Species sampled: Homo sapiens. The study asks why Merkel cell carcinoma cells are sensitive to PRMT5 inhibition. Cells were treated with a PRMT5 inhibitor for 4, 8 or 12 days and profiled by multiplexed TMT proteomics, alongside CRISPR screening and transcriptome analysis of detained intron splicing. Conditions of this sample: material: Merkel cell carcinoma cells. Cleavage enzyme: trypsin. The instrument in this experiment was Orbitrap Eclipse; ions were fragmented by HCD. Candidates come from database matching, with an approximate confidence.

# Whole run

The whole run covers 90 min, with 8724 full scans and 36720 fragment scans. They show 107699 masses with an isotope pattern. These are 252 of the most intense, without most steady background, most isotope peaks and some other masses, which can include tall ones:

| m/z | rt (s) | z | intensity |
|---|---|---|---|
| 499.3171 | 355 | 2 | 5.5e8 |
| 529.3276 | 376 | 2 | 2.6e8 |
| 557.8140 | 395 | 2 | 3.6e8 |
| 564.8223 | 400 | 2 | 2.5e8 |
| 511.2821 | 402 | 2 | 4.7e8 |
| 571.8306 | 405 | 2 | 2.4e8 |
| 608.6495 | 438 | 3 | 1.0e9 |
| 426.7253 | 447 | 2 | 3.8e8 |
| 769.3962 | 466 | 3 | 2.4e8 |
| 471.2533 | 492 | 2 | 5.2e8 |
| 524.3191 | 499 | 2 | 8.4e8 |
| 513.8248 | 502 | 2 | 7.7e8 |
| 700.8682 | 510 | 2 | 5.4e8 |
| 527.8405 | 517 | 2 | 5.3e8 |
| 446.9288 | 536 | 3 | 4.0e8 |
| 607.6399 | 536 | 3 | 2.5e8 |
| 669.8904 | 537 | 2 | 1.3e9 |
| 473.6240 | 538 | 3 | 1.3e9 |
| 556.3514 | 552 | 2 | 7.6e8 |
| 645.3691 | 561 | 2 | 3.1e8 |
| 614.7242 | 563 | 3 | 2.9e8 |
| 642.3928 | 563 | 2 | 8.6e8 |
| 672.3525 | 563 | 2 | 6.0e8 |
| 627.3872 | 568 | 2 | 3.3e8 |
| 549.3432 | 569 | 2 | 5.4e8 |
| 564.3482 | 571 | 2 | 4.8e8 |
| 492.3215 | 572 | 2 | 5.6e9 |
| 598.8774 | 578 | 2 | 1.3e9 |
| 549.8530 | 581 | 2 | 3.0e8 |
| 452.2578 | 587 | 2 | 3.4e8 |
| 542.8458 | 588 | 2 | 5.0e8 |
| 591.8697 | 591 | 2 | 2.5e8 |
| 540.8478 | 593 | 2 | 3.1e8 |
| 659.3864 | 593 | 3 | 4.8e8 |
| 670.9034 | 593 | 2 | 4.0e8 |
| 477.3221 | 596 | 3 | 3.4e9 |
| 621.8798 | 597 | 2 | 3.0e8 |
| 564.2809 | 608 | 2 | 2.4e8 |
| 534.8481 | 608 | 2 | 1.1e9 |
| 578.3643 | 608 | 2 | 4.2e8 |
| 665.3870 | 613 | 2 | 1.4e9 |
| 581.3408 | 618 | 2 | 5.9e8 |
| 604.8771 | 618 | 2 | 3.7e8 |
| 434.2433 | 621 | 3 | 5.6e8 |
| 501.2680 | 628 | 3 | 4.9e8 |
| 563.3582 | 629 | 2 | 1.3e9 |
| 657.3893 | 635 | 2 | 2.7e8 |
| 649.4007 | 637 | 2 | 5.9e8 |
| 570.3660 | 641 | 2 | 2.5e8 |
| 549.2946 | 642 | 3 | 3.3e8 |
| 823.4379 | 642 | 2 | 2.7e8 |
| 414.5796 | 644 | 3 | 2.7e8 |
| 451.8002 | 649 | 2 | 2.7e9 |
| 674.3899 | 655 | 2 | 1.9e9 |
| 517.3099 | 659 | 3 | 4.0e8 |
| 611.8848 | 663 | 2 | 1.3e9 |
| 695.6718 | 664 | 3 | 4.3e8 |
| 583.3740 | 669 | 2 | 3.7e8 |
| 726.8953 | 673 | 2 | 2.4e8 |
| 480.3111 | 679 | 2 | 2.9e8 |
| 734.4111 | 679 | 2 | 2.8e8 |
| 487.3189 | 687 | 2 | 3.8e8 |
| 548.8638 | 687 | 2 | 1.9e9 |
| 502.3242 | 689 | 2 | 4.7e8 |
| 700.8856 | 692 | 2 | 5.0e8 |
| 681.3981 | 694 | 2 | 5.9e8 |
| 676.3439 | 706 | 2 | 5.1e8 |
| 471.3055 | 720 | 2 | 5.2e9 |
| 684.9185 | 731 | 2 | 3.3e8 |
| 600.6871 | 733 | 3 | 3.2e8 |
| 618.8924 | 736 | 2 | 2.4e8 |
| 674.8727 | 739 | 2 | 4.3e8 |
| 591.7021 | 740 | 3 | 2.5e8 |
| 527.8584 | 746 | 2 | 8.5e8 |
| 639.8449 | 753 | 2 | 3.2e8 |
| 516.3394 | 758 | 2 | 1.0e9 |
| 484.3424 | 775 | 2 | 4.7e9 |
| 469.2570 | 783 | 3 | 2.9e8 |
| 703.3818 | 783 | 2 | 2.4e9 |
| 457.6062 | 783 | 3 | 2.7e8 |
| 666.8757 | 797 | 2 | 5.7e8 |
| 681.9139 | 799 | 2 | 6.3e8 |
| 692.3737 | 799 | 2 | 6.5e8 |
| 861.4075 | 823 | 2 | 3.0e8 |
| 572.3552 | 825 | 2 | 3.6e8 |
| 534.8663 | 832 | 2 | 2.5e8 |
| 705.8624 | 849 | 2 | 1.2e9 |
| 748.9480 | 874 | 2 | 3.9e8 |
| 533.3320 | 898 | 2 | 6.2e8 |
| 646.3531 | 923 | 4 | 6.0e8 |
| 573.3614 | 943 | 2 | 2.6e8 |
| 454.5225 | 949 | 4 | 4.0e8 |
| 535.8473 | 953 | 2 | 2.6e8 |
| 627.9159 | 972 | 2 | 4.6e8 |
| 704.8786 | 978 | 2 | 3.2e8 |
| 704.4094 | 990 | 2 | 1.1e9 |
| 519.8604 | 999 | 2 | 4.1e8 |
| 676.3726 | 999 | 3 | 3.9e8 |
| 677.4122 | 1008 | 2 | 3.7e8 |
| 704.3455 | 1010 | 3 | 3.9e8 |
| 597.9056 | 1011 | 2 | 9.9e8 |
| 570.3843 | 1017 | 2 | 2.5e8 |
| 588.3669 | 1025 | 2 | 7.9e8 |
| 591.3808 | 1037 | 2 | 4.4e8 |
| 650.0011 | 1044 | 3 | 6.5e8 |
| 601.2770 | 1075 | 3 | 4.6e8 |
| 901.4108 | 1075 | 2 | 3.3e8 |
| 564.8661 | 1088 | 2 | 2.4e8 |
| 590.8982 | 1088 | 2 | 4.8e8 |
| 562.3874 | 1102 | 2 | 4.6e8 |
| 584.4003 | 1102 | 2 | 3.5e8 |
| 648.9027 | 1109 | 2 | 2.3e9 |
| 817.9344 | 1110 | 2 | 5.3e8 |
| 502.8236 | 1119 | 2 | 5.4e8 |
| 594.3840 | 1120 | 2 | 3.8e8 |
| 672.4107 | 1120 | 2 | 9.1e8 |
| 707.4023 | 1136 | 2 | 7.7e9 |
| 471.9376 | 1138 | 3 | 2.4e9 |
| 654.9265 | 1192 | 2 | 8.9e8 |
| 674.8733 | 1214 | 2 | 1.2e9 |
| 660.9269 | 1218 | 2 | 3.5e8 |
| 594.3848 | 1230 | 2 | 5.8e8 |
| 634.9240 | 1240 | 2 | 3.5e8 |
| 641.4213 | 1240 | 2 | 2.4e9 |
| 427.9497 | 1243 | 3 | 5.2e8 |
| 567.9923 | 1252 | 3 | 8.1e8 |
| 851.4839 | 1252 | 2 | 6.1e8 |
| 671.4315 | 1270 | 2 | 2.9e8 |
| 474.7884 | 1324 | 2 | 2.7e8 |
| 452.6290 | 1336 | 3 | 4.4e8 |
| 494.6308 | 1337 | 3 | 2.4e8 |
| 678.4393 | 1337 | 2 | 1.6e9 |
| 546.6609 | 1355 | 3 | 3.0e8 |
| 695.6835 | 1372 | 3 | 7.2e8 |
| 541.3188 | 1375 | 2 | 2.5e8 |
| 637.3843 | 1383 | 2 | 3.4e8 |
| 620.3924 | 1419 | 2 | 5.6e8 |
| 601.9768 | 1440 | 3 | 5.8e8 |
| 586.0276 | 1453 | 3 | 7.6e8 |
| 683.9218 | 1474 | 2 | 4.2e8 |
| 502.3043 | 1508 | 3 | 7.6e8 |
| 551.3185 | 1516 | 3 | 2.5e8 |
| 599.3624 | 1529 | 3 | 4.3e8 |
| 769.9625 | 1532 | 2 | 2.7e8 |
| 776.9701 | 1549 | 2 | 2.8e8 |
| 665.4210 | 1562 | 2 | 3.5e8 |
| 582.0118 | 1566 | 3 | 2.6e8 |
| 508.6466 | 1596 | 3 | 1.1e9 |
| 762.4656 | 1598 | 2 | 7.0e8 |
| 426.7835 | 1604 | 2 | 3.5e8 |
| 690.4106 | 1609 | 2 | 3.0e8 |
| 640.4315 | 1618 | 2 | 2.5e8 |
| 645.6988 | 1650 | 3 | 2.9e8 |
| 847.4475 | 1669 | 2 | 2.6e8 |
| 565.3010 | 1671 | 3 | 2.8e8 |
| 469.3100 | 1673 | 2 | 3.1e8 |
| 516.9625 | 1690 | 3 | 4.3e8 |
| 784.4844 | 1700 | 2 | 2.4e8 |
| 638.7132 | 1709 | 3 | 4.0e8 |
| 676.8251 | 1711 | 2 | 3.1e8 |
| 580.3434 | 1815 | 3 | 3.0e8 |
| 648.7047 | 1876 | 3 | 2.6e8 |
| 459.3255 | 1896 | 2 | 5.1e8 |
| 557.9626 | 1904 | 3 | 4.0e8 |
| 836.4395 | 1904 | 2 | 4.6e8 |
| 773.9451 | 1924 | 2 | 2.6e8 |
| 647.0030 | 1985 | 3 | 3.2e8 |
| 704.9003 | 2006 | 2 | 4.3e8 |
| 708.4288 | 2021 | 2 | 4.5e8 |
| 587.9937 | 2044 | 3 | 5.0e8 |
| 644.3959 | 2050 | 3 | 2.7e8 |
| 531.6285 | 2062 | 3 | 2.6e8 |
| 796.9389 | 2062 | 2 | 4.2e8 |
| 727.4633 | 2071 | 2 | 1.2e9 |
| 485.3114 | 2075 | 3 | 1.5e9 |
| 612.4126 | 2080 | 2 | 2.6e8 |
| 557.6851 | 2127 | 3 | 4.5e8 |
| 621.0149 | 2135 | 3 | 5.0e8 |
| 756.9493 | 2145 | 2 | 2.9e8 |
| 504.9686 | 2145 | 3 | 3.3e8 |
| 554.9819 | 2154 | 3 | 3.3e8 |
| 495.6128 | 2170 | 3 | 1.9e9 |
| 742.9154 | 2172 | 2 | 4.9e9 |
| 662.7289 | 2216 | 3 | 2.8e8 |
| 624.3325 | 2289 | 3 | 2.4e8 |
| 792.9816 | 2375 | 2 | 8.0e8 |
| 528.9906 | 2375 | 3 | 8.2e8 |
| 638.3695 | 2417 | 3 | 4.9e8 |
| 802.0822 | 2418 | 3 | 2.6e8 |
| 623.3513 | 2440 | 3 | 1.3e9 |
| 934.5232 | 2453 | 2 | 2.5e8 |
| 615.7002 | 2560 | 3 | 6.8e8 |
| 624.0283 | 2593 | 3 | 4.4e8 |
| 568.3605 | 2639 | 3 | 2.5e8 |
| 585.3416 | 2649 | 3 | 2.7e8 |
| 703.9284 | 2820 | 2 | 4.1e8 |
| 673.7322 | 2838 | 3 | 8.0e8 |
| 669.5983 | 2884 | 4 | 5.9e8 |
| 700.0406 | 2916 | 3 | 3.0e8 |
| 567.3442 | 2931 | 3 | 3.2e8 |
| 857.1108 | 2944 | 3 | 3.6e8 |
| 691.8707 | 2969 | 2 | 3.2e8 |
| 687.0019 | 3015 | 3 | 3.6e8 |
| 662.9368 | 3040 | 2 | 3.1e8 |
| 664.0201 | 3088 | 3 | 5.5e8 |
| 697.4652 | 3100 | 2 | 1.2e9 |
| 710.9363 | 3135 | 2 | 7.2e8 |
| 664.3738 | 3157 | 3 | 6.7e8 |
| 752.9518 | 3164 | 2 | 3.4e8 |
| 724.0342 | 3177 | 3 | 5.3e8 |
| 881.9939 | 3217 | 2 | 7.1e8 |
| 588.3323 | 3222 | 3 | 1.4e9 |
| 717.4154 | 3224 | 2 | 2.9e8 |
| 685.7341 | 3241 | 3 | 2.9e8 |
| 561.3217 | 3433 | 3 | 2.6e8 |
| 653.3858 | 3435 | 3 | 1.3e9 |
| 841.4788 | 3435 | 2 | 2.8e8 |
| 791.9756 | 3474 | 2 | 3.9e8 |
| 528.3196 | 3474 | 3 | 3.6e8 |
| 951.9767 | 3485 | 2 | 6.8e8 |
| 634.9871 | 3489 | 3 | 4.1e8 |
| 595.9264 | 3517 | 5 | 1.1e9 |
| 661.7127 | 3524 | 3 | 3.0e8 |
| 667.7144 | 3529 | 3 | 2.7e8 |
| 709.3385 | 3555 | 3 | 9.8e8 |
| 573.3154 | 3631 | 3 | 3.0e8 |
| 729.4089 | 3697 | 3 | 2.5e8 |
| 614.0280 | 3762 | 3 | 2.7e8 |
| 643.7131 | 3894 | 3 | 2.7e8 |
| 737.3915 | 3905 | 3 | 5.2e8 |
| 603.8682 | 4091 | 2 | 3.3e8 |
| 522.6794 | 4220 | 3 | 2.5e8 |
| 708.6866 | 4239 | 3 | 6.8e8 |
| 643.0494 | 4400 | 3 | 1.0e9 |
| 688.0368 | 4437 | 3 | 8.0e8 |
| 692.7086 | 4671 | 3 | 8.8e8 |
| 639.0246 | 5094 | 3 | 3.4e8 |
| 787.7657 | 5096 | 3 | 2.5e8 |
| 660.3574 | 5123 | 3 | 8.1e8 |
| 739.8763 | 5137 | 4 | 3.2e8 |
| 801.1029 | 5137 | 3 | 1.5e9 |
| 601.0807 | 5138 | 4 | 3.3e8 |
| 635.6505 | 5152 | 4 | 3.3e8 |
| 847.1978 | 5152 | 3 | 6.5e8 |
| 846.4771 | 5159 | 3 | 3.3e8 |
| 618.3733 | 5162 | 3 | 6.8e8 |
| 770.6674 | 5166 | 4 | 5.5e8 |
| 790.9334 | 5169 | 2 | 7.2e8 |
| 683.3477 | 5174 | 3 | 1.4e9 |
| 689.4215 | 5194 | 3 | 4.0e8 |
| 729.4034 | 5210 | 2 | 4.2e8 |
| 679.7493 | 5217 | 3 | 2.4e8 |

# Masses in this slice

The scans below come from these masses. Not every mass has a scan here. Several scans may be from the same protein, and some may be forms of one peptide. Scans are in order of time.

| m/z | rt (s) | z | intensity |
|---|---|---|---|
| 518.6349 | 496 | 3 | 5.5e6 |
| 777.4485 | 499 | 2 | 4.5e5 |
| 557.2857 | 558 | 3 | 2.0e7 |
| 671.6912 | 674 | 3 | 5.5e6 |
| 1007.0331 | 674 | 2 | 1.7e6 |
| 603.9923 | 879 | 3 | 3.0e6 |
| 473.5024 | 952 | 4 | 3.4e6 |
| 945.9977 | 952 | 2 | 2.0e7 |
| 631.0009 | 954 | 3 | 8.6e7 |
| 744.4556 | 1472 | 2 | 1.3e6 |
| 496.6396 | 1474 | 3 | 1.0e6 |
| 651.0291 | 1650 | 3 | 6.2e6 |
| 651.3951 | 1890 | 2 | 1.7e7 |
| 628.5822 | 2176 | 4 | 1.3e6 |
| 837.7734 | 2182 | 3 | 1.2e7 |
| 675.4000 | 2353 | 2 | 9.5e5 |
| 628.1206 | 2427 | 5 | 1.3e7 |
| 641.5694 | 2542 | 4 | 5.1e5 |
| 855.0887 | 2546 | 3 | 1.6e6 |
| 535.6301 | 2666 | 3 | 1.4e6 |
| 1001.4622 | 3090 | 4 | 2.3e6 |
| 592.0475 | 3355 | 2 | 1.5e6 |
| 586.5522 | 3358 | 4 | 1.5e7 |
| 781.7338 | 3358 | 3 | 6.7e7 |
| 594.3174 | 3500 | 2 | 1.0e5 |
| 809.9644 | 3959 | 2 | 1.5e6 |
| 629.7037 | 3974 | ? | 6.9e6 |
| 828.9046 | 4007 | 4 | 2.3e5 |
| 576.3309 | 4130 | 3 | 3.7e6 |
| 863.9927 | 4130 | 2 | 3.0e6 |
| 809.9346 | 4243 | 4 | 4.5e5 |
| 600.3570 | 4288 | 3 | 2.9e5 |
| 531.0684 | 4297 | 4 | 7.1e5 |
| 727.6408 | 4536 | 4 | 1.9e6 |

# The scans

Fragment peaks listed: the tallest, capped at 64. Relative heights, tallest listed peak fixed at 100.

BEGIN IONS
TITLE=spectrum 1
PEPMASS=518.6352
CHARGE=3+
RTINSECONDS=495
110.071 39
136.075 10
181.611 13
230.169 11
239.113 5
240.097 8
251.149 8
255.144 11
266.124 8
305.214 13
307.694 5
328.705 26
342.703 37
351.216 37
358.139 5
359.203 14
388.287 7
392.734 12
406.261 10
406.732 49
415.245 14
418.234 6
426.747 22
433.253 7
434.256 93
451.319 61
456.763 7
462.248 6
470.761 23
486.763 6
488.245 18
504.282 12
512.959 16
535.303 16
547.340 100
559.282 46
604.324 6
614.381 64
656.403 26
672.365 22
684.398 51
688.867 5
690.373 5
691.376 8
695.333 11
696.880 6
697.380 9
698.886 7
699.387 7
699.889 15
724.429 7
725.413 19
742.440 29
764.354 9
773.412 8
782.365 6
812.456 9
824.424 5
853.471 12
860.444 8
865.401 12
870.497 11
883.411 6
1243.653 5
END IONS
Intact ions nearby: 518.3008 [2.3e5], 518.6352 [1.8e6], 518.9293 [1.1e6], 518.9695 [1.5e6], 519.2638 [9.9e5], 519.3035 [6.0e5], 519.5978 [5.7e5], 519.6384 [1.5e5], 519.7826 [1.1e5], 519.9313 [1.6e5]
Proposed sequence: [TMTpro]-ELHQQYK[TMTpro] (99%)
From: Lysine-specific histone demethylase 1A (KDM1A, O60341)
Explained peaks:
451.319  y1
614.381  y2
307.694  y2++
742.440  y3
870.497  y4
504.282  y5++
434.256  b1
547.340  b2
684.398  b3
342.703  b3++
812.456  b4
406.732  b4++
470.761  b5++
724.429  y3-H2O
725.413  y3-NH3
853.471  y4-NH3
462.248  b5-NH3++
406.261  a1
656.403  a3
512.959  p-NH3+++
251.149  int(LH)
266.124  int(HQ)
110.071  imm H
136.075  imm Y
305.214  whole tag

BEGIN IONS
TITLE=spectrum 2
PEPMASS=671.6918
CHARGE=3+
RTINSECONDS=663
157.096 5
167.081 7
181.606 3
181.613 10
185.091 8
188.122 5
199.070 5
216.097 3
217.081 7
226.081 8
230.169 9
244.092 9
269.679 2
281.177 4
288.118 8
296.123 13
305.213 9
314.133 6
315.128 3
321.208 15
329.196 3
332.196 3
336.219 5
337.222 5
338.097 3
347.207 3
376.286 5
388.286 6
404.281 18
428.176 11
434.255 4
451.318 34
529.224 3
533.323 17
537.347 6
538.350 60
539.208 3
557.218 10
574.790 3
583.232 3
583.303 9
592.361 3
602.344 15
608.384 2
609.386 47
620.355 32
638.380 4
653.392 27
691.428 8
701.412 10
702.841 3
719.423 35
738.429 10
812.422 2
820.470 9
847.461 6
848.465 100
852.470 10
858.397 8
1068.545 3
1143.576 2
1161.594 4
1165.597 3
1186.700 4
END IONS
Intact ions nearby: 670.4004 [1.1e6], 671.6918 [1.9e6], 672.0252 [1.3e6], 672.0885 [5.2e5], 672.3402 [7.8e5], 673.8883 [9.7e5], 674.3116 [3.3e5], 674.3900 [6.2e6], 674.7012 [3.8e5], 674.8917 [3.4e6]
Proposed sequence: [TMTpro]-VESVEPSENEASK[TMTpro] (99%)
From: Pinin (PNN, Q9H307)
Explained peaks:
451.318  y1
538.350  y2
269.679  y2++
609.386  y3
738.429  y4
852.470  y5
1068.545  y7
1165.597  y8
583.303  y8++
404.281  b1
533.323  b2
620.355  b3
719.423  b4
848.465  b5
1161.594  b8
574.790  y8-NH3++
602.344  b3-H2O
701.412  b4-H2O
1143.576  b8-H2O
376.286  a1
592.361  a3
691.428  a4
820.470  a5
157.096  int(PS-CO)
167.081  int(PS-H2O)
185.091  int(PS)
199.070  int(ES-H2O)
216.097  int(EN-CO)
217.081  int(ES)
226.081  int(EN-H2O)
244.092  int(EN)
288.118  int(EAS)
296.123  int(EPS-H2O)
314.133  int(EPS)
315.128  int(NEA)
428.176  int(PSEN)
557.218  int(PSENE)
305.213  whole tag

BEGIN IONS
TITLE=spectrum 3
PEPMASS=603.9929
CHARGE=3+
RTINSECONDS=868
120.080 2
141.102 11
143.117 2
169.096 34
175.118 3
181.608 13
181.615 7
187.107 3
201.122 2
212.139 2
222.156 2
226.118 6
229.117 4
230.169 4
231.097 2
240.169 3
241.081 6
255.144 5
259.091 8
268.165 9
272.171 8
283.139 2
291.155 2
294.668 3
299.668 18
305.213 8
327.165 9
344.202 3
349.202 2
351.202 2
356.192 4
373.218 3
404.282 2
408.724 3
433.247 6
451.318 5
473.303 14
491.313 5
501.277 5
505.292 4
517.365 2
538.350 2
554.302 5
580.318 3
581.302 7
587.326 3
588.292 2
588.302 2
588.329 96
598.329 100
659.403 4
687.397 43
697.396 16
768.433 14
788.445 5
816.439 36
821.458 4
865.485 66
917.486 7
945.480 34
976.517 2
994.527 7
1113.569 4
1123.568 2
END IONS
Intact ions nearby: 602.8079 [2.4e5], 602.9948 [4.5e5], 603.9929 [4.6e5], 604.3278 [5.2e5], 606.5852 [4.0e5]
Proposed sequence: [TMTpro]-PADVEEPAVPQTPR (99%)
From: RNA-binding protein 33 (RBM33, Q96EV2)
Explained peaks:
175.118  y1
272.171  y2
373.218  y3
501.277  y4
598.329  y5
299.668  y5++
697.396  y6
349.202  y6++
768.433  y7
865.485  y8
433.247  y8++
994.527  y9
1123.568  y10
473.303  b2
588.329  b3
687.397  b4
816.439  b5
945.480  b6
1113.569  b8
255.144  y2-NH3
356.192  y3-NH3
580.318  y5-H2O
581.302  y5-NH3
291.155  y5-NH3++
976.517  y9-H2O
659.403  a4
788.445  a5
917.486  a6
141.102  int(PA-CO)
169.096  int(PA)
201.122  int(VE-CO)
226.118  int(PQ)
229.117  int(VE)
231.097  int(EE-CO)
241.081  int(EE-H2O)
259.091  int(EE)
268.165  int(PAV)
327.165  int(PQT)
305.213  whole tag

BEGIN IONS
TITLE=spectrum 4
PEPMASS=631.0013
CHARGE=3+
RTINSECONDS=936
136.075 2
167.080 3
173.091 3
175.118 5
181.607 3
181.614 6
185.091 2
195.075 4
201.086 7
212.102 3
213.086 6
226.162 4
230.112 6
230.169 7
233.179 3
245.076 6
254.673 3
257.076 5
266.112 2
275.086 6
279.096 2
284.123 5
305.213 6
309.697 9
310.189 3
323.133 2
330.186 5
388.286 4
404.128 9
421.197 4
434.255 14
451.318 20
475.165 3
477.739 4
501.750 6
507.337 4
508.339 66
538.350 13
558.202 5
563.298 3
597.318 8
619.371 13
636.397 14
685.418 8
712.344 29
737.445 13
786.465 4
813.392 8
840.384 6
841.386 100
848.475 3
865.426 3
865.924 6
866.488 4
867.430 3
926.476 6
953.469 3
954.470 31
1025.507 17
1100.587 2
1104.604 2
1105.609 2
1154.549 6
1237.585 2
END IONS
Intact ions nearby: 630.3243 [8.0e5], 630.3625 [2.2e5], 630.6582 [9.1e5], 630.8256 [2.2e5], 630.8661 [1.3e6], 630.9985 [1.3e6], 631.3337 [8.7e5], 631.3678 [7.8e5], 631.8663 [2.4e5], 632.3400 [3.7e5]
Proposed sequence: [TMTpro]-EYDELAETQGK[TMTpro] (99%)
From: Lysine-specific histone demethylase 1A (KDM1A, O60341)
Explained peaks:
451.318  y1
226.162  y1++
508.339  y2
254.673  y2++
636.397  y3
737.445  y4
866.488  y5
434.255  b1
597.318  b2
712.344  b3
841.386  b4
954.470  b5
1025.507  b6
1154.549  b7
619.371  y3-NH3
310.189  y3-NH3++
848.475  y5-H2O
1237.585  b8-H2O
813.392  a4
926.476  a5
173.091  int(AE-CO)
201.086  int(AE)
212.102  int(TQ-H2O)
230.112  int(TQ)
245.076  int(DE)
279.096  int(YD)
136.075  imm Y
305.213  whole tag

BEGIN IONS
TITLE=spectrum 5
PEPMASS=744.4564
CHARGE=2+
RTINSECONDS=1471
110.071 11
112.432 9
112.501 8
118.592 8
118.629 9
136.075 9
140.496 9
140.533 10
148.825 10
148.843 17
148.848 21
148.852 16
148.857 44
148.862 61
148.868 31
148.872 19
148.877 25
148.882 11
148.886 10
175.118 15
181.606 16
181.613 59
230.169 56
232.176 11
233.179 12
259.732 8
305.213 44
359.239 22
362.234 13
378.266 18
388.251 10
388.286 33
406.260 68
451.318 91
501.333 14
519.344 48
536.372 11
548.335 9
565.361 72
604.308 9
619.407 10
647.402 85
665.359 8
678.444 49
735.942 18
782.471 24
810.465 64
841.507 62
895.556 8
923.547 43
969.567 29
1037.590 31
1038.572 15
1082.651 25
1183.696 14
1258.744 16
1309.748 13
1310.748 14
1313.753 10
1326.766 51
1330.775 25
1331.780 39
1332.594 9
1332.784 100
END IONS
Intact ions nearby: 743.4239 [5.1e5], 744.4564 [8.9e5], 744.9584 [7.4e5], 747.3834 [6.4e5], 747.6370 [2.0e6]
Proposed sequence: [TMTpro]-TLQYLNK[TMTpro] (99%)
From: Microtubule-associated protein 1B (MAP1B, P46821)
Explained peaks:
451.318  y1
565.361  y2
678.444  y3
841.507  y4
969.567  y5
1082.651  y6
406.260  b1
519.344  b2
647.402  b3
810.465  b4
923.547  b5
1037.590  b6
548.335  y2-NH3
501.333  b2-H2O
378.266  a1
619.407  a3
782.471  a4
895.556  a5
735.942  p-NH3++
136.075  imm Y
305.213  whole tag

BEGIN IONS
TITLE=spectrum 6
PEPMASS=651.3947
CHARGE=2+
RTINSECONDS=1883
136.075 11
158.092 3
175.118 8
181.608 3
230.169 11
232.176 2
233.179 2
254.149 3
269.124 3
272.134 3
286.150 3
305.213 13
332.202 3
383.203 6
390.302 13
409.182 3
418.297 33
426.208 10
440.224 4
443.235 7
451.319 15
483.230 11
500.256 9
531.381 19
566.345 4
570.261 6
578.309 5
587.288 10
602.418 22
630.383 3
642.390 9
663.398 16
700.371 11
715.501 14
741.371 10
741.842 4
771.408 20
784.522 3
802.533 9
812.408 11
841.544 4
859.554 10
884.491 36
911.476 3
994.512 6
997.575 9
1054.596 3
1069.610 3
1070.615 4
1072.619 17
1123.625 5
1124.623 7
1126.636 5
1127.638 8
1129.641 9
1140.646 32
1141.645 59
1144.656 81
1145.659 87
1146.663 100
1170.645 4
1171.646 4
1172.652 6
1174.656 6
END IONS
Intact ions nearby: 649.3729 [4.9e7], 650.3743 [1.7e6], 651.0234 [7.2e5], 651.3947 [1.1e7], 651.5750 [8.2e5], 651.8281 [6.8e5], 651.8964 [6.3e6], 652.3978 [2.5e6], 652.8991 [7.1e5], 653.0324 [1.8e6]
Proposed sequence: [TMTpro]-LLALSGPGGGR (99%)
From: Pinin (PNN, Q9H307)
Explained peaks:
175.118  y1
443.235  y5
500.256  y6
587.288  y7
700.371  y8
771.408  y9
884.491  y10
418.297  b1
531.381  b2
602.418  b3
715.501  b4
802.533  b5
859.554  b6
158.092  y1-NH3
272.134  y3-NH3
426.208  y5-NH3
483.230  y6-NH3
570.261  y7-NH3
784.522  b5-H2O
841.544  b6-H2O
390.302  a1
642.390  p-H2O++
269.124  int(GPGG)
305.213  whole tag

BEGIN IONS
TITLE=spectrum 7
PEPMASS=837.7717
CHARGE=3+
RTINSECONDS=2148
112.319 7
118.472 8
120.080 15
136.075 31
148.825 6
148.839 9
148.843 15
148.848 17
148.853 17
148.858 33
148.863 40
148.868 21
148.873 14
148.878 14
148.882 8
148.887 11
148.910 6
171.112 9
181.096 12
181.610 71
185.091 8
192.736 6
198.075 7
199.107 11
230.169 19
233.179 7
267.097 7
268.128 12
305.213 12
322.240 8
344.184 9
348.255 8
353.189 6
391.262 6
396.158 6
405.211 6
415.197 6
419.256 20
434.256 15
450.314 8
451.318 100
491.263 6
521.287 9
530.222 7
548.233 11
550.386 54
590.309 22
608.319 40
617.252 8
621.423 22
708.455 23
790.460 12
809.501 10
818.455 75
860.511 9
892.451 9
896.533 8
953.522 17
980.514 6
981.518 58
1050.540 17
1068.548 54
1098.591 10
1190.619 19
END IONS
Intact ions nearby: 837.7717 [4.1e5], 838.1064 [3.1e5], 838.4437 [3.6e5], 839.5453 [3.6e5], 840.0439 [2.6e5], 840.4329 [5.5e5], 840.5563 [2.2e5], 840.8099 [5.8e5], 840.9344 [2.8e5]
Proposed sequence: [TMTpro]-ESSPLYSPTFSDSTSAVK[TMTpro] (99%)
From: Microtubule-associated protein 1B (MAP1B, P46821)
Explained peaks:
451.318  y1
550.386  y2
621.423  y3
708.455  y4
809.501  y5
896.533  y6
1098.591  y8
434.256  b1
521.287  b2
608.319  b3
818.455  b5
981.518  b6
1068.548  b7
590.309  b3-H2O
1050.540  b7-H2O
790.460  a5
953.522  a6
171.112  int(AV)
181.096  int(PT-H2O)
185.091  int(SP)
199.107  int(PT)
548.233  int(PTFSD)
120.080  imm F
136.075  imm Y
305.213  whole tag

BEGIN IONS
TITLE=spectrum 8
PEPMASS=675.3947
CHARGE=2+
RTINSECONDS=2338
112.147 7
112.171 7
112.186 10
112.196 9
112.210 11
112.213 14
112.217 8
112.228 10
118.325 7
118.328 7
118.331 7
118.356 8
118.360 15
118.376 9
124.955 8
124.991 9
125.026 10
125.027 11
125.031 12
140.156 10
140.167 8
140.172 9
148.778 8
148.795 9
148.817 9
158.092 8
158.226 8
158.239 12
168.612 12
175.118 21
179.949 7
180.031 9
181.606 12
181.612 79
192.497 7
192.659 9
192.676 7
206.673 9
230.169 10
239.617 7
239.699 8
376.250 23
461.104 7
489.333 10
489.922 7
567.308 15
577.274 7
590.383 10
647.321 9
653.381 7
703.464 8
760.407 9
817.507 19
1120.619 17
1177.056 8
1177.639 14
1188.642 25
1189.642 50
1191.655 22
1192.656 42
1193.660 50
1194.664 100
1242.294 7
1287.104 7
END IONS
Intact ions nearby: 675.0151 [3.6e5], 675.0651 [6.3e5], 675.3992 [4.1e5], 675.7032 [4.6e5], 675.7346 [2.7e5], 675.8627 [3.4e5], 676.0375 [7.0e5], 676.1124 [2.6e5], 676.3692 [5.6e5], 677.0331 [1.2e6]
Proposed sequence: [TMTpro]-ALTLGGWTAR (90%)
From: Histone-lysine N-methyltransferase KMT5C (KMT5C, Q86Y97)
Explained peaks:
175.118  y1
647.321  y6
760.407  y7
376.250  b1
489.333  b2
590.383  b3
703.464  b4
817.507  b6
158.092  y1-NH3

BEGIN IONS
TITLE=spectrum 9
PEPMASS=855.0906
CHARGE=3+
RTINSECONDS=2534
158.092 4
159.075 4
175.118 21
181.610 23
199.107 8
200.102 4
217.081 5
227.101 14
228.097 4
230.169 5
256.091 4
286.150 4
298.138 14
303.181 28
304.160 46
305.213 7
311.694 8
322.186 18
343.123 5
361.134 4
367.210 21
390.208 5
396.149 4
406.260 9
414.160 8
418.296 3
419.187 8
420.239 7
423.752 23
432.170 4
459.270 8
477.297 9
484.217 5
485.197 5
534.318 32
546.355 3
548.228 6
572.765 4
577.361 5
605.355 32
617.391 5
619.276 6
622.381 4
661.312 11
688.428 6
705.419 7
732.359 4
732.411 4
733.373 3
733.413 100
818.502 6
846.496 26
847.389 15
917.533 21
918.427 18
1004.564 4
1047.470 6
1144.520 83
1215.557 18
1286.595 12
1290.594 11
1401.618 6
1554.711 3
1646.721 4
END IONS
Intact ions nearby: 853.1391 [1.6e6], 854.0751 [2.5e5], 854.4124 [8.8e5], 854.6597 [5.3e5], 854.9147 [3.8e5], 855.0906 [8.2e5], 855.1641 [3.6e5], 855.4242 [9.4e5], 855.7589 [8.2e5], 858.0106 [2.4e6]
Proposed sequence: [TMTpro]-TAGAQLASGTDAAPEAWLEDER (99%)
From: Uncharacterized protein C1orf226 (C1orf226, A1L170)
Explained peaks:
175.118  y1
304.160  y2
419.187  y3
548.228  y4
661.312  y5
847.389  y6
918.427  y7
1047.470  y8
1144.520  y9
572.765  y9++
1215.557  y10
1286.595  y11
1401.618  y12
1646.721  y15
406.260  b1
477.297  b2
534.318  b3
605.355  b4
733.413  b5
846.496  b6
917.533  b7
1004.564  b8
158.092  y1-NH3
286.150  y2-H2O
577.361  a4
705.419  a5
818.502  a6
159.075  int(AS)
199.107  int(PE-CO)
200.102  int(AQ)
217.081  int(TD)
227.101  int(PE)
298.138  int(APE)
361.134  int(SGTD)
484.217  int(PEAW)
305.213  whole tag

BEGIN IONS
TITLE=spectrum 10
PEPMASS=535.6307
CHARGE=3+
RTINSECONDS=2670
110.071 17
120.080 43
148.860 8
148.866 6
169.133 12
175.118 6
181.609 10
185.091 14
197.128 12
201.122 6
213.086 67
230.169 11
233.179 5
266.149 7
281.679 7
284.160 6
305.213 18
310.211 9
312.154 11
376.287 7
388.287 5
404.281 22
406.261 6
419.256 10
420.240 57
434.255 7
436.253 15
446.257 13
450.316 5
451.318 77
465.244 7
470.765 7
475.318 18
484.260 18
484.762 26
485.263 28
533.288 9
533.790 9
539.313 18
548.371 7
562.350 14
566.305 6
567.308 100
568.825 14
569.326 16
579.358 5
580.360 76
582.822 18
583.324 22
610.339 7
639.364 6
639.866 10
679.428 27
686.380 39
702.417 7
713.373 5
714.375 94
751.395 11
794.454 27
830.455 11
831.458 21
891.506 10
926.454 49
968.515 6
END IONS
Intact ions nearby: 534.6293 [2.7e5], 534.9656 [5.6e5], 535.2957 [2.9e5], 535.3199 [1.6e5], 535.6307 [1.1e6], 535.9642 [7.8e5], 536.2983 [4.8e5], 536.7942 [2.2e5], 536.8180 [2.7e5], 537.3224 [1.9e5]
Proposed sequence: [TMTpro]-DFFPDVEK[TMTpro] (99%)
From: Splicing factor ESS-2 homolog (ESS2, Q96DF8)
Explained peaks:
451.318  y1
580.360  y2
679.428  y3
794.454  y4
891.506  y5
446.257  y5++
420.240  b1
567.308  b2
714.375  b3
926.454  b5
562.350  y2-H2O
281.679  y2-H2O++
539.313  a2
686.380  a3
185.091  int(PD-CO)
213.086  int(PD)
312.154  int(PDV)
120.080  imm F
305.213  whole tag

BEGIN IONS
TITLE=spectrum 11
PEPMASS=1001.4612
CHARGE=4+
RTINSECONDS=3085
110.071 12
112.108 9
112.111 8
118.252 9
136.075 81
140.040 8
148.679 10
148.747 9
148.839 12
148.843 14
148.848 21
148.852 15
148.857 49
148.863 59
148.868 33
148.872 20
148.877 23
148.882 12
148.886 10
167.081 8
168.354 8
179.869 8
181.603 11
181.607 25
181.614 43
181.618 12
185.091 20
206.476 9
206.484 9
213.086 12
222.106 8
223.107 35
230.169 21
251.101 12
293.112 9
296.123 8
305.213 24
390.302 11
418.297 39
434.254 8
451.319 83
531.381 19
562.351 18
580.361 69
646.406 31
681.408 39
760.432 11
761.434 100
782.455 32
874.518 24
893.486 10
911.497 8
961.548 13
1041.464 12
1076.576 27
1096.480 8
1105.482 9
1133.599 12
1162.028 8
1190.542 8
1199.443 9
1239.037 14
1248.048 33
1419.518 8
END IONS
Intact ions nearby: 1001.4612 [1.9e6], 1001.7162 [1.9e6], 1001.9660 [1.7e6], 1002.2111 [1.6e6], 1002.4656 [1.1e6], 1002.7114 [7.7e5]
Proposed sequence: [TMTpro]-LLDDISN[Deamidated]GYDDSEDGGHTLGDPSYSYETTEK[TMTpro] (99%)
From: Microtubule-associated protein 1B (MAP1B, P46821)
Explained peaks:
451.319  y1
580.361  y2
681.408  y3
782.455  y4
911.497  y5
418.297  b1
531.381  b2
646.406  b3
761.434  b4
874.518  b5
961.548  b6
1076.576  b7
1133.599  b8
1105.482  b18++
1162.028  b19++
1190.542  b20++
1248.048  b21++
562.351  y2-H2O
893.486  y5-H2O
1096.480  b18-H2O++
1239.037  b21-H2O++
390.302  a1
167.081  int(PS-H2O)
185.091  int(PS)
213.086  int(DP)
223.107  int(SY-CO)
251.101  int(SY)
293.112  int(YE)
110.071  imm H
136.075  imm Y
305.213  whole tag

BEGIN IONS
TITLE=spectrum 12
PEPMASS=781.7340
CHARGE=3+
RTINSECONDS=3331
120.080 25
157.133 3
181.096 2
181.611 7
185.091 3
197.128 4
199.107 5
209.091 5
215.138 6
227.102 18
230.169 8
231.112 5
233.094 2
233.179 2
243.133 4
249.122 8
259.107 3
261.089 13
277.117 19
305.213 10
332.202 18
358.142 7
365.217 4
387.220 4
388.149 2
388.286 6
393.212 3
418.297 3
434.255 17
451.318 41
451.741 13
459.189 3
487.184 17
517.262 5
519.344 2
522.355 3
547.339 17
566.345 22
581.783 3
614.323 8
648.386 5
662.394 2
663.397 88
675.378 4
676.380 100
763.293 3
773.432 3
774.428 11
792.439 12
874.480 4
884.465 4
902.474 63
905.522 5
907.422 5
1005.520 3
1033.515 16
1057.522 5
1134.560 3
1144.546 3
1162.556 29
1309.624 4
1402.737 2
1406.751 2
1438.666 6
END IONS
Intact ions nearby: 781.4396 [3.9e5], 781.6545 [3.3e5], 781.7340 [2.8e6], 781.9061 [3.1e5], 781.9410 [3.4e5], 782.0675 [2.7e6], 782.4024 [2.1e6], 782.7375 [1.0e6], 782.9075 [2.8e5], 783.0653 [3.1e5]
Proposed sequence: [TMTpro]-ELEPEMEFEIEPDK[TMTpro] (99%)
From: Pinin (PNN, Q9H307)
Explained peaks:
451.318  y1
566.345  y2
663.397  y3
332.202  y3++
792.439  y4
905.522  y5
434.255  b1
547.339  b2
676.380  b3
773.432  b4
902.474  b5
1033.515  b6
1162.556  b7
1309.624  b8
1438.666  b9
774.428  y4-H2O
884.465  b5-H2O
1144.546  b7-H2O
519.344  a2
648.386  a3
874.480  a5
1005.520  a6
1134.560  a7
199.107  int(EP-CO)
209.091  int(EP-H2O)
215.138  int(LE-CO)
227.102  int(EP)
233.094  int(EM-CO)
243.133  int(LE)
249.122  int(EF-CO)
259.107  int(EF-H2O)
261.089  int(EM)
277.117  int(EF)
358.142  int(PEM)
487.184  int(EPEM)
763.293  int(PEMEFE)
120.080  imm F
305.213  whole tag

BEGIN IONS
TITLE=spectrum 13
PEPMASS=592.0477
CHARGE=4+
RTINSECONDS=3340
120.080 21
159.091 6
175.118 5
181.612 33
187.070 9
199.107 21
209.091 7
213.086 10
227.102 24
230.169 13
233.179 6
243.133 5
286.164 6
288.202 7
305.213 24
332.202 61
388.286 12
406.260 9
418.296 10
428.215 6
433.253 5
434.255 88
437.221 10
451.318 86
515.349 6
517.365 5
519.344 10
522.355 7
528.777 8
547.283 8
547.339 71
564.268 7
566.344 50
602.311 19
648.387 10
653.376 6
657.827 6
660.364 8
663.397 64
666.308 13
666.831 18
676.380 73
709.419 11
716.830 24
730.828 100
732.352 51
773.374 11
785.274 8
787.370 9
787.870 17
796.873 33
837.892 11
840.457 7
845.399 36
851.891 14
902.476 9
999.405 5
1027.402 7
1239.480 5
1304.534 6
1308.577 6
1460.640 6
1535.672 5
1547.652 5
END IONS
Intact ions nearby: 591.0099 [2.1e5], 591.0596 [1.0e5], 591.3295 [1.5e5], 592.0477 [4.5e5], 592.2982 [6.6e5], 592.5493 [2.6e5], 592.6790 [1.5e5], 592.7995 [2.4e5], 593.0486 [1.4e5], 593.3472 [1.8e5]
Against scan 12, the neutral mass is about 21.98 Da heavier. Shared peaks include scan 12's b1, b2, b3, b5, y1, y2, y3 and y3++. Moved by the same mass: that scan's b9 to 1460.640.
Proposed sequence: [TMTpro]-ELEPEMEFEIEPDK[TMTpro] plus a sodium ion in place of a proton (+21.982 Da), site not determined (90%)
From: Pinin (PNN, Q9H307)
Explained peaks:
451.318  y1
566.344  y2
663.397  y3
332.202  y3++
528.777  y6++
602.311  y7++
666.831  y8++
732.352  y9++
796.873  y10++
845.399  y11++
434.255  b1
547.339  b2
676.380  b3
902.476  b5
1460.640  b9
657.827  y8-H2O++
787.870  y10-H2O++
406.260  a1
519.344  a2
648.387  a3
199.107  int(EP-CO)
209.091  int(EP-H2O)
213.086  int(PD)
227.102  int(EP)
243.133  int(LE)
785.274  int(PEMEFE[Cation:Na])
120.080  imm F
305.213  whole tag

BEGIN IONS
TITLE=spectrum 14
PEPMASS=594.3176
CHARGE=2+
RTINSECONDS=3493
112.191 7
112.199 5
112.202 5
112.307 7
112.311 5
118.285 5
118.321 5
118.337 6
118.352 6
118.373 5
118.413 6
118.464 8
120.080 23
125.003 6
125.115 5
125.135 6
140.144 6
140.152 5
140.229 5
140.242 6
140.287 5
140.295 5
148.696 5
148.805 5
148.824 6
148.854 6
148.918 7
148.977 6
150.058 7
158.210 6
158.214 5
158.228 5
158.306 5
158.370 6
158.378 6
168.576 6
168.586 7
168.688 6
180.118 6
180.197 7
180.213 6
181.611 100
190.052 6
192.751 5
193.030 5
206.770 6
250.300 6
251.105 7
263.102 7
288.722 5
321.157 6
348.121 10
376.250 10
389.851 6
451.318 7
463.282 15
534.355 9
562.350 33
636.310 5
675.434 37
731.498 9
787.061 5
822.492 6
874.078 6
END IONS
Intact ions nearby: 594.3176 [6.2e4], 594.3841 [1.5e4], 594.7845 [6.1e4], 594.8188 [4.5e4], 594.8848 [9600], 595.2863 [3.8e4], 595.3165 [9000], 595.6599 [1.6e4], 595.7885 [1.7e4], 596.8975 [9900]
Proposed sequence: [TMTpro]-ASVLFDTM (99%)
From: Microtubule-associated protein 1B (MAP1B, P46821)
Explained peaks:
150.058  y1
251.105  y2
376.250  b1
463.282  b2
562.350  b3
675.434  b4
348.121  y3-H2O
534.355  a3
120.080  imm F

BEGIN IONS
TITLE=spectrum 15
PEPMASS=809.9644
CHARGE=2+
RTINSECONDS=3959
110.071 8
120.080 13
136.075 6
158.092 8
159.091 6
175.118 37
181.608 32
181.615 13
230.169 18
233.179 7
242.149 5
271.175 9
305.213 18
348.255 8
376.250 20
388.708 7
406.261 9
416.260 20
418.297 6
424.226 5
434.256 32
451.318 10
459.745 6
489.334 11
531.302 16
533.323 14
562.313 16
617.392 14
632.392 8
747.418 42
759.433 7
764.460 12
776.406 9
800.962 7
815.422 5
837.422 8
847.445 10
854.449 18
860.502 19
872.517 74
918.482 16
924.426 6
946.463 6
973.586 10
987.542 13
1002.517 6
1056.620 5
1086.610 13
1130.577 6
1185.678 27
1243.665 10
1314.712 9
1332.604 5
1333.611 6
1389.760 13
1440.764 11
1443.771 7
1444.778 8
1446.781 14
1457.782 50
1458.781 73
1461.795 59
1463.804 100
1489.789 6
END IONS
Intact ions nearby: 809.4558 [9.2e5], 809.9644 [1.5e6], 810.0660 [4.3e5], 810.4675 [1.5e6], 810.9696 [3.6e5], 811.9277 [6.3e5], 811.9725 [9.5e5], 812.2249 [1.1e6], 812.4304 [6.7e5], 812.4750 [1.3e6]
Proposed sequence: [TMTpro]-EVVDILTEQLR (99%)
From: UL16-binding protein 2 (ULBP2, Q9BZM5)
Explained peaks:
175.118  y1
416.260  y3
759.433  y6
872.517  y7
987.542  y8
1086.610  y9
1185.678  y10
434.256  b1
533.323  b2
632.392  b3
747.418  b4
860.502  b5
973.586  b6
158.092  y1-NH3
271.175  y2-NH3
1056.620  b7-H2O
1314.712  b9-NH3
406.261  a1
800.962  p-H2O++
305.213  whole tag
Apparently also in the isolation window: [TMTpro]-ALQFPPEGWLR [z=2] - b2 489.334, y4 531.302, b3 617.392, b4 764.460, y7 854.449

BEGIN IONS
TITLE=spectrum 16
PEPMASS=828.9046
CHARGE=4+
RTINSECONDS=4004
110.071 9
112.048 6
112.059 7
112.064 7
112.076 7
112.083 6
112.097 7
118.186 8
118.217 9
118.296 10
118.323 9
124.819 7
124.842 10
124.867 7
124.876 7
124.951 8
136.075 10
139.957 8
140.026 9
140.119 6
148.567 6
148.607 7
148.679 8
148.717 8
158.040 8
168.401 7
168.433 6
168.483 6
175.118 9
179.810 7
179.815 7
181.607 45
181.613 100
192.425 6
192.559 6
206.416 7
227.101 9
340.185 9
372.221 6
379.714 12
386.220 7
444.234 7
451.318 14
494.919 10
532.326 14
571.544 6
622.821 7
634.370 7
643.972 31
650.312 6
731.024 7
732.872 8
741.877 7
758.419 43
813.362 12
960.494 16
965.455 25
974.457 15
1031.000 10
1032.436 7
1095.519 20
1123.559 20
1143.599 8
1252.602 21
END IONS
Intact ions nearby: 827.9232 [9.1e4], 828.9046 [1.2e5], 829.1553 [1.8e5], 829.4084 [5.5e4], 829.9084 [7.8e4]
Proposed sequence: [TMTpro]-ESIHDGTVTHTFC[Carbamidomethyl]GTIEYMAPEILMR (99%)
From: Ribosomal protein S6 kinase beta-1 (RPS6KB1, P23443)
Explained peaks:
175.118  y1
532.326  y4
758.419  y6
379.714  y6++
960.494  y8
1123.559  y9
1252.602  y10
634.370  b3
386.220  b4++
1143.599  b8
622.821  b9++
741.877  b11++
494.919  b11+++
974.457  b15++
1031.000  b16++
1095.519  b17++
965.455  b23+++
732.872  b11-H2O++
340.185  int(PEI)
110.071  imm H
136.075  imm Y

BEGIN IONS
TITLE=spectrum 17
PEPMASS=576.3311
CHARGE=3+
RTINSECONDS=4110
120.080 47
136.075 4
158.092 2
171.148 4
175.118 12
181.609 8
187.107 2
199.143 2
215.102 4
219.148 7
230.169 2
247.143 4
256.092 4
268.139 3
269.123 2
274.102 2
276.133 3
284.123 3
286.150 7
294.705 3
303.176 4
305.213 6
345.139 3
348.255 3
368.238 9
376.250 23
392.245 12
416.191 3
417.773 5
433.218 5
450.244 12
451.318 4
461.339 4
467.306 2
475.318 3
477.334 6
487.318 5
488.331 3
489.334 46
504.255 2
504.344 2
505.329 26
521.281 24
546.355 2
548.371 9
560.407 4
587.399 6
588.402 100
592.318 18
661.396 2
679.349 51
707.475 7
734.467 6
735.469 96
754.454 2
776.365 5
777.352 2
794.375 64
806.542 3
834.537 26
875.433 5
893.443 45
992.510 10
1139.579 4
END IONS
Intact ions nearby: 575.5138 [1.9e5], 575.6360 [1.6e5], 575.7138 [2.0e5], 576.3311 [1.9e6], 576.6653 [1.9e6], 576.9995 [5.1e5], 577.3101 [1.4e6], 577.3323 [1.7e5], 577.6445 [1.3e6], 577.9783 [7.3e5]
Proposed sequence: [TMTpro]-AIVFVVDSAAFQR (99%)
From: Signal recognition particle receptor subunit beta (SRPRB, Q9Y5M8)
Explained peaks:
175.118  y1
303.176  y2
450.244  y3
521.281  y4
592.318  y5
679.349  y6
794.375  y7
893.443  y8
992.510  y9
1139.579  y10
376.250  b1
489.334  b2
588.402  b3
735.469  b4
834.537  b5
158.092  y1-NH3
286.150  y2-NH3
433.218  y3-NH3
504.255  y4-NH3
776.365  y7-H2O
777.352  y7-NH3
875.433  y8-H2O
348.255  a1
461.339  a2
560.407  a3
707.475  a4
806.542  a5
171.148  int(VV-CO)
187.107  int(VD-CO)
199.143  int(VV)
215.102  int(VD)
219.148  int(VF-CO)
247.143  int(VF)
256.092  int(DSA-H2O)
274.102  int(DSA)
276.133  int(FQ)
345.139  int(DSAA)
120.080  imm F
305.213  whole tag

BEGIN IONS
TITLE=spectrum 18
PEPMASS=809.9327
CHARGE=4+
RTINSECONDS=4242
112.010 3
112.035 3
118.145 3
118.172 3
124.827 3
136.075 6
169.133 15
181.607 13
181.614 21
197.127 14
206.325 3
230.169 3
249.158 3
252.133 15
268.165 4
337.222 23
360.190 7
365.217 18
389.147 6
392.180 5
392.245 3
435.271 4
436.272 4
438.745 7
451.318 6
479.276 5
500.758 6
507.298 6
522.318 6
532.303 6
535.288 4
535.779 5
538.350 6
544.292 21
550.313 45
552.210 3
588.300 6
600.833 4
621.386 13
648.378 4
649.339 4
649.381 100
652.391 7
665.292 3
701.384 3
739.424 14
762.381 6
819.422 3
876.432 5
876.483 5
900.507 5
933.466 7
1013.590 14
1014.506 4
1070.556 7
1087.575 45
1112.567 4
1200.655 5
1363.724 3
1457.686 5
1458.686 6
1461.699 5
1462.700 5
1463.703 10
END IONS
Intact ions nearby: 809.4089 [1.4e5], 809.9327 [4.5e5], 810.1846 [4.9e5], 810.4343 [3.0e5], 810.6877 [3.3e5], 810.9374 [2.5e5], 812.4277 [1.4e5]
Proposed sequence: [TMTpro]-SSAVPPGLPVYLDLC[Carbamidomethyl]YIPNHSNSK[TMTpro] (99%)
From: Microtubule-associated protein 1B (MAP1B, P46821)
Explained peaks:
451.318  y1
538.350  y2
652.391  y3
739.424  y4
876.483  y5
438.745  y5++
1087.575  y7
544.292  y7++
1200.655  y8
600.833  y8++
1363.724  y9
762.381  y10++
876.432  y12++
1014.506  y14++
1112.567  y16++
392.245  b1
479.276  b2
550.313  b3
649.381  b4
900.507  b7
1013.590  b8
1070.556  y7-NH3
535.288  y7-H2O++
535.779  y7-NH3++
532.303  b3-H2O
522.318  a3
621.386  a4
169.133  int(VP-CO)
197.127  int(VP)
252.133  int(PPG)
268.165  int(AVP)
360.190  int(PVY)
365.217  int(AVPP)
389.147  int(DLC[Carbamidomethyl])
392.180  int(YLD)
552.210  int(DLC[Carbamidomethyl]Y)
588.300  int(PVYLD)
701.384  int(PVYLDL)
136.075  imm Y

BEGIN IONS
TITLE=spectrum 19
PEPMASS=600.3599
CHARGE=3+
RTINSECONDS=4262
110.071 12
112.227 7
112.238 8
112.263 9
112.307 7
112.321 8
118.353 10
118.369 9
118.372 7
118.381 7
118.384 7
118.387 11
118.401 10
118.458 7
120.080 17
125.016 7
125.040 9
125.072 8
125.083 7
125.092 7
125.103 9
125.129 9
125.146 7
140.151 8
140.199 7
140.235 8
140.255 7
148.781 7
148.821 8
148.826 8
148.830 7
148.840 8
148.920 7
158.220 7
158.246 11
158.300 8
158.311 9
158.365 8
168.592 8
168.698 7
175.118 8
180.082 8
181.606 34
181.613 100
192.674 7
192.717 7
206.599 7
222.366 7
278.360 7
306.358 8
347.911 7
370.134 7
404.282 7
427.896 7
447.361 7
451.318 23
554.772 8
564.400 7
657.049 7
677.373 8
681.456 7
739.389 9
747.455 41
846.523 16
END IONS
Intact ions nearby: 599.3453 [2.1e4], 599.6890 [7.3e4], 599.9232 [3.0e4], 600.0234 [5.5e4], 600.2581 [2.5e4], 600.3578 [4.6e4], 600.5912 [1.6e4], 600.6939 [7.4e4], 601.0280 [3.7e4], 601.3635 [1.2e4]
Proposed sequence: unassigned

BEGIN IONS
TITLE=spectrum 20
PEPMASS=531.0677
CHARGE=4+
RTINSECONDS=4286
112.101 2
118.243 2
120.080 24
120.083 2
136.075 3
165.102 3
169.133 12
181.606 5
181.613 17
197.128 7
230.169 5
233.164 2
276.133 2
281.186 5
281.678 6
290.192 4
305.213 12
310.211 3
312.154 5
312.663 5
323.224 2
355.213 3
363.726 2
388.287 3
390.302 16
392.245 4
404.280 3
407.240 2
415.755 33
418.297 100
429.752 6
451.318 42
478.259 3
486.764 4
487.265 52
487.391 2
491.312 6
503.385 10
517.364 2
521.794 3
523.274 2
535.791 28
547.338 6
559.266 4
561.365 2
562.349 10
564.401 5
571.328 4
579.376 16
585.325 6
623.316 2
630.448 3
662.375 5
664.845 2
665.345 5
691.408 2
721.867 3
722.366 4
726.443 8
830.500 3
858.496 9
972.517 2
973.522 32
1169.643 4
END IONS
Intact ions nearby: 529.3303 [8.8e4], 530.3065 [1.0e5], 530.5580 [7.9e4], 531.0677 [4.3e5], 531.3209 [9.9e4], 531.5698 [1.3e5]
Proposed sequence: [TMTpro]-SVGNT[Dehydrated]IDPVILFQK[TMTpro] (80%); or [TMTpro]-SVGNTID[Dehydrated]PVILFQK[TMTpro] (5%); or another sequence or form (15%)
The site of the modification is ambiguous.
From: Microtubule-associated protein 1B (MAP1B, P46821)
Explained peaks for the leading candidate:
451.318  y1
579.376  y2
290.192  y2++
726.443  y3
363.726  y3++
392.245  b1
491.312  b2
662.375  b4
858.496  b6
973.522  b7
1169.643  b9
561.365  y2-H2O
562.349  y2-NH3
281.678  y2-NH3++
355.213  y3-NH3++
830.500  a6
310.211  int(PVI)
312.154  int(T[Dehydrated]ID)
120.080  imm F
305.213  whole tag

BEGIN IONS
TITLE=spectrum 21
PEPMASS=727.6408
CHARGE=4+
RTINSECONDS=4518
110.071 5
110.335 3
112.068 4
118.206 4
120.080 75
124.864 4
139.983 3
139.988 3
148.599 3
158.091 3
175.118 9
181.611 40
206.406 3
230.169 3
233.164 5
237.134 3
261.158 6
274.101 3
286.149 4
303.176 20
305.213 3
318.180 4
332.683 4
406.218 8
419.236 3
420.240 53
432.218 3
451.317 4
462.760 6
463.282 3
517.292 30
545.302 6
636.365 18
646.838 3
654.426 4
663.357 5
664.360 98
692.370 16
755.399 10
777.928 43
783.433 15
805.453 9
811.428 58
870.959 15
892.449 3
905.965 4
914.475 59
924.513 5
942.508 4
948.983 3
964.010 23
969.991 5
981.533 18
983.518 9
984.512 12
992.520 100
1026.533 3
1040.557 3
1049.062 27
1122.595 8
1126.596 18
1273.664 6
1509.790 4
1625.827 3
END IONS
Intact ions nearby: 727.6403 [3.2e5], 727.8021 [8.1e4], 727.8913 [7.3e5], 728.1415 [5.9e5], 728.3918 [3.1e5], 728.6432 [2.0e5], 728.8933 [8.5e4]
Proposed sequence: [TMTpro]-DPFFLGVSGEPR[Dimethyl]FPSHLFLEQR (85%); or another sequence or form (15%)
From: RNA-binding protein 33 (RBM33, Q96EV2)
Explained peaks:
175.118  y1
303.176  y2
432.218  y3
545.302  y4
692.370  y5
805.453  y6
942.508  y7
1126.596  y9
1273.664  y10
777.928  y12++
870.959  y14++
914.475  y15++
964.010  y16++
992.520  y17++
1049.062  y18++
1122.595  y19++
420.240  b1
517.292  b2
664.360  b3
811.428  b4
924.513  b5
981.533  b6
983.518  b15++
158.091  y1-NH3
286.149  y2-NH3
905.965  y15-NH3++
1040.557  y18-NH3++
636.365  a3
783.433  a4
233.164  int(FL-CO)
261.158  int(FL)
274.101  int(SGE)
318.180  int(FLG)
110.071  imm H
120.080  imm F
305.213  whole tag

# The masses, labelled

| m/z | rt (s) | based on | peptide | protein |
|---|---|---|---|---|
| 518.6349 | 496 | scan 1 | [TMTpro]-ELHQQYK[TMTpro] | KDM1A |
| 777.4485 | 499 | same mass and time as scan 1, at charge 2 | [TMTpro]-ELHQQYK[TMTpro] | KDM1A |
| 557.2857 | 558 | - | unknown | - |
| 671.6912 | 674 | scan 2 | [TMTpro]-VESVEPSENEASK[TMTpro] | PNN |
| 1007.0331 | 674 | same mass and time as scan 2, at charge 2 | [TMTpro]-VESVEPSENEASK[TMTpro] | PNN |
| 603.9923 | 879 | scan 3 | [TMTpro]-PADVEEPAVPQTPR | RBM33 |
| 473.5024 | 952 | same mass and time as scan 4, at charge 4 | [TMTpro]-EYDELAETQGK[TMTpro] | KDM1A |
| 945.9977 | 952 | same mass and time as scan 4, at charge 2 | [TMTpro]-EYDELAETQGK[TMTpro] | KDM1A |
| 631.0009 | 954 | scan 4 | [TMTpro]-EYDELAETQGK[TMTpro] | KDM1A |
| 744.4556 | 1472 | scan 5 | [TMTpro]-TLQYLNK[TMTpro] | MAP1B |
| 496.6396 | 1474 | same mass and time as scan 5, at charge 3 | [TMTpro]-TLQYLNK[TMTpro] | MAP1B |
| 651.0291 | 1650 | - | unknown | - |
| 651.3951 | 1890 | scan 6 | [TMTpro]-LLALSGPGGGR | PNN |
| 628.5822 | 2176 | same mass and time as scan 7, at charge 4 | [TMTpro]-ESSPLYSPTFSDSTSAVK[TMTpro] | MAP1B |
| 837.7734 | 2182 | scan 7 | [TMTpro]-ESSPLYSPTFSDSTSAVK[TMTpro] | MAP1B |
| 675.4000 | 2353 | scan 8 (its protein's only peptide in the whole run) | [TMTpro]-ALTLGGWTAR | KMT5C (rests on one peptide) |
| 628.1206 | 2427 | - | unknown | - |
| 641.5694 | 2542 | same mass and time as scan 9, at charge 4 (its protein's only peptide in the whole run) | [TMTpro]-TAGAQLASGTDAAPEAWLEDER | C1orf226 (rests on one peptide) |
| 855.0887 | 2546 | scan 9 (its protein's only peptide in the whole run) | [TMTpro]-TAGAQLASGTDAAPEAWLEDER | C1orf226 (rests on one peptide) |
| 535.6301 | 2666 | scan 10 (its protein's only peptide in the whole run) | [TMTpro]-DFFPDVEK[TMTpro] | ESS2 (rests on one peptide) |
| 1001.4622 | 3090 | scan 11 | [TMTpro]-LLDDISN[Deamidated]GYDDSEDGGHTLGDPSYSYETTEK[TMTpro] | MAP1B |
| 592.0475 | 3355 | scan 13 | [TMTpro]-ELEPEMEFEIEPDK[TMTpro], carrying a sodium ion in place of a proton (+21.982 Da) at an undetermined site | PNN |
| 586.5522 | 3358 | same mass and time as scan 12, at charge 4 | [TMTpro]-ELEPEMEFEIEPDK[TMTpro] | PNN |
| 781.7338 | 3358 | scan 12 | [TMTpro]-ELEPEMEFEIEPDK[TMTpro] | PNN |
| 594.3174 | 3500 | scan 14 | [TMTpro]-ASVLFDTM | MAP1B |
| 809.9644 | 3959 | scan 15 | [TMTpro]-EVVDILTEQLR | ULBP2 |
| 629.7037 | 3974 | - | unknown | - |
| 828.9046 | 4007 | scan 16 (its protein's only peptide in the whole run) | [TMTpro]-ESIHDGTVTHTFC[Carbamidomethyl]GTIEYMAPEILMR | RPS6KB1 (rests on one peptide) |
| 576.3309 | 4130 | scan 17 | [TMTpro]-AIVFVVDSAAFQR | SRPRB |
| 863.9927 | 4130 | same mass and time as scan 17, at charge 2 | [TMTpro]-AIVFVVDSAAFQR | SRPRB |
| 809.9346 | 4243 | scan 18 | [TMTpro]-SSAVPPGLPVYLDLC[Carbamidomethyl]YIPNHSNSK[TMTpro] | MAP1B |
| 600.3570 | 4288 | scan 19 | unknown | - |
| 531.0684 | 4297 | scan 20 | [TMTpro]-SVGNT[Dehydrated]IDPVILFQK[TMTpro] (site uncertain) | MAP1B |
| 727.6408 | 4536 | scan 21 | [TMTpro]-DPFFLGVSGEPR[Dimethyl]FPSHLFLEQR | RBM33 |

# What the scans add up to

- Scans 1 and 4: 2 peptides of Lysine-specific histone demethylase 1A (KDM1A, O60341). These scans cover residues 457-463 and 493-503 of its 852 residues.
- Scans 2, 6, 12 and 13: 3 peptides of Pinin (PNN, Q9H307). These scans cover residues 44-54 and 411-437 of its 717 residues.
- Scans 3 and 21: 2 peptides of RNA-binding protein 33 (RBM33, Q96EV2). These scans cover residues 459-480 and 935-948 of its 1170 residues.
- Scans 5, 7, 11, 14, 18 and 20: 6 peptides of Microtubule-associated protein 1B (MAP1B, P46821). These scans cover residues 384-390, 401-414, 1791-1808, 1834-1841, 1983-2013 and 2347-2370 of its 2468 residues.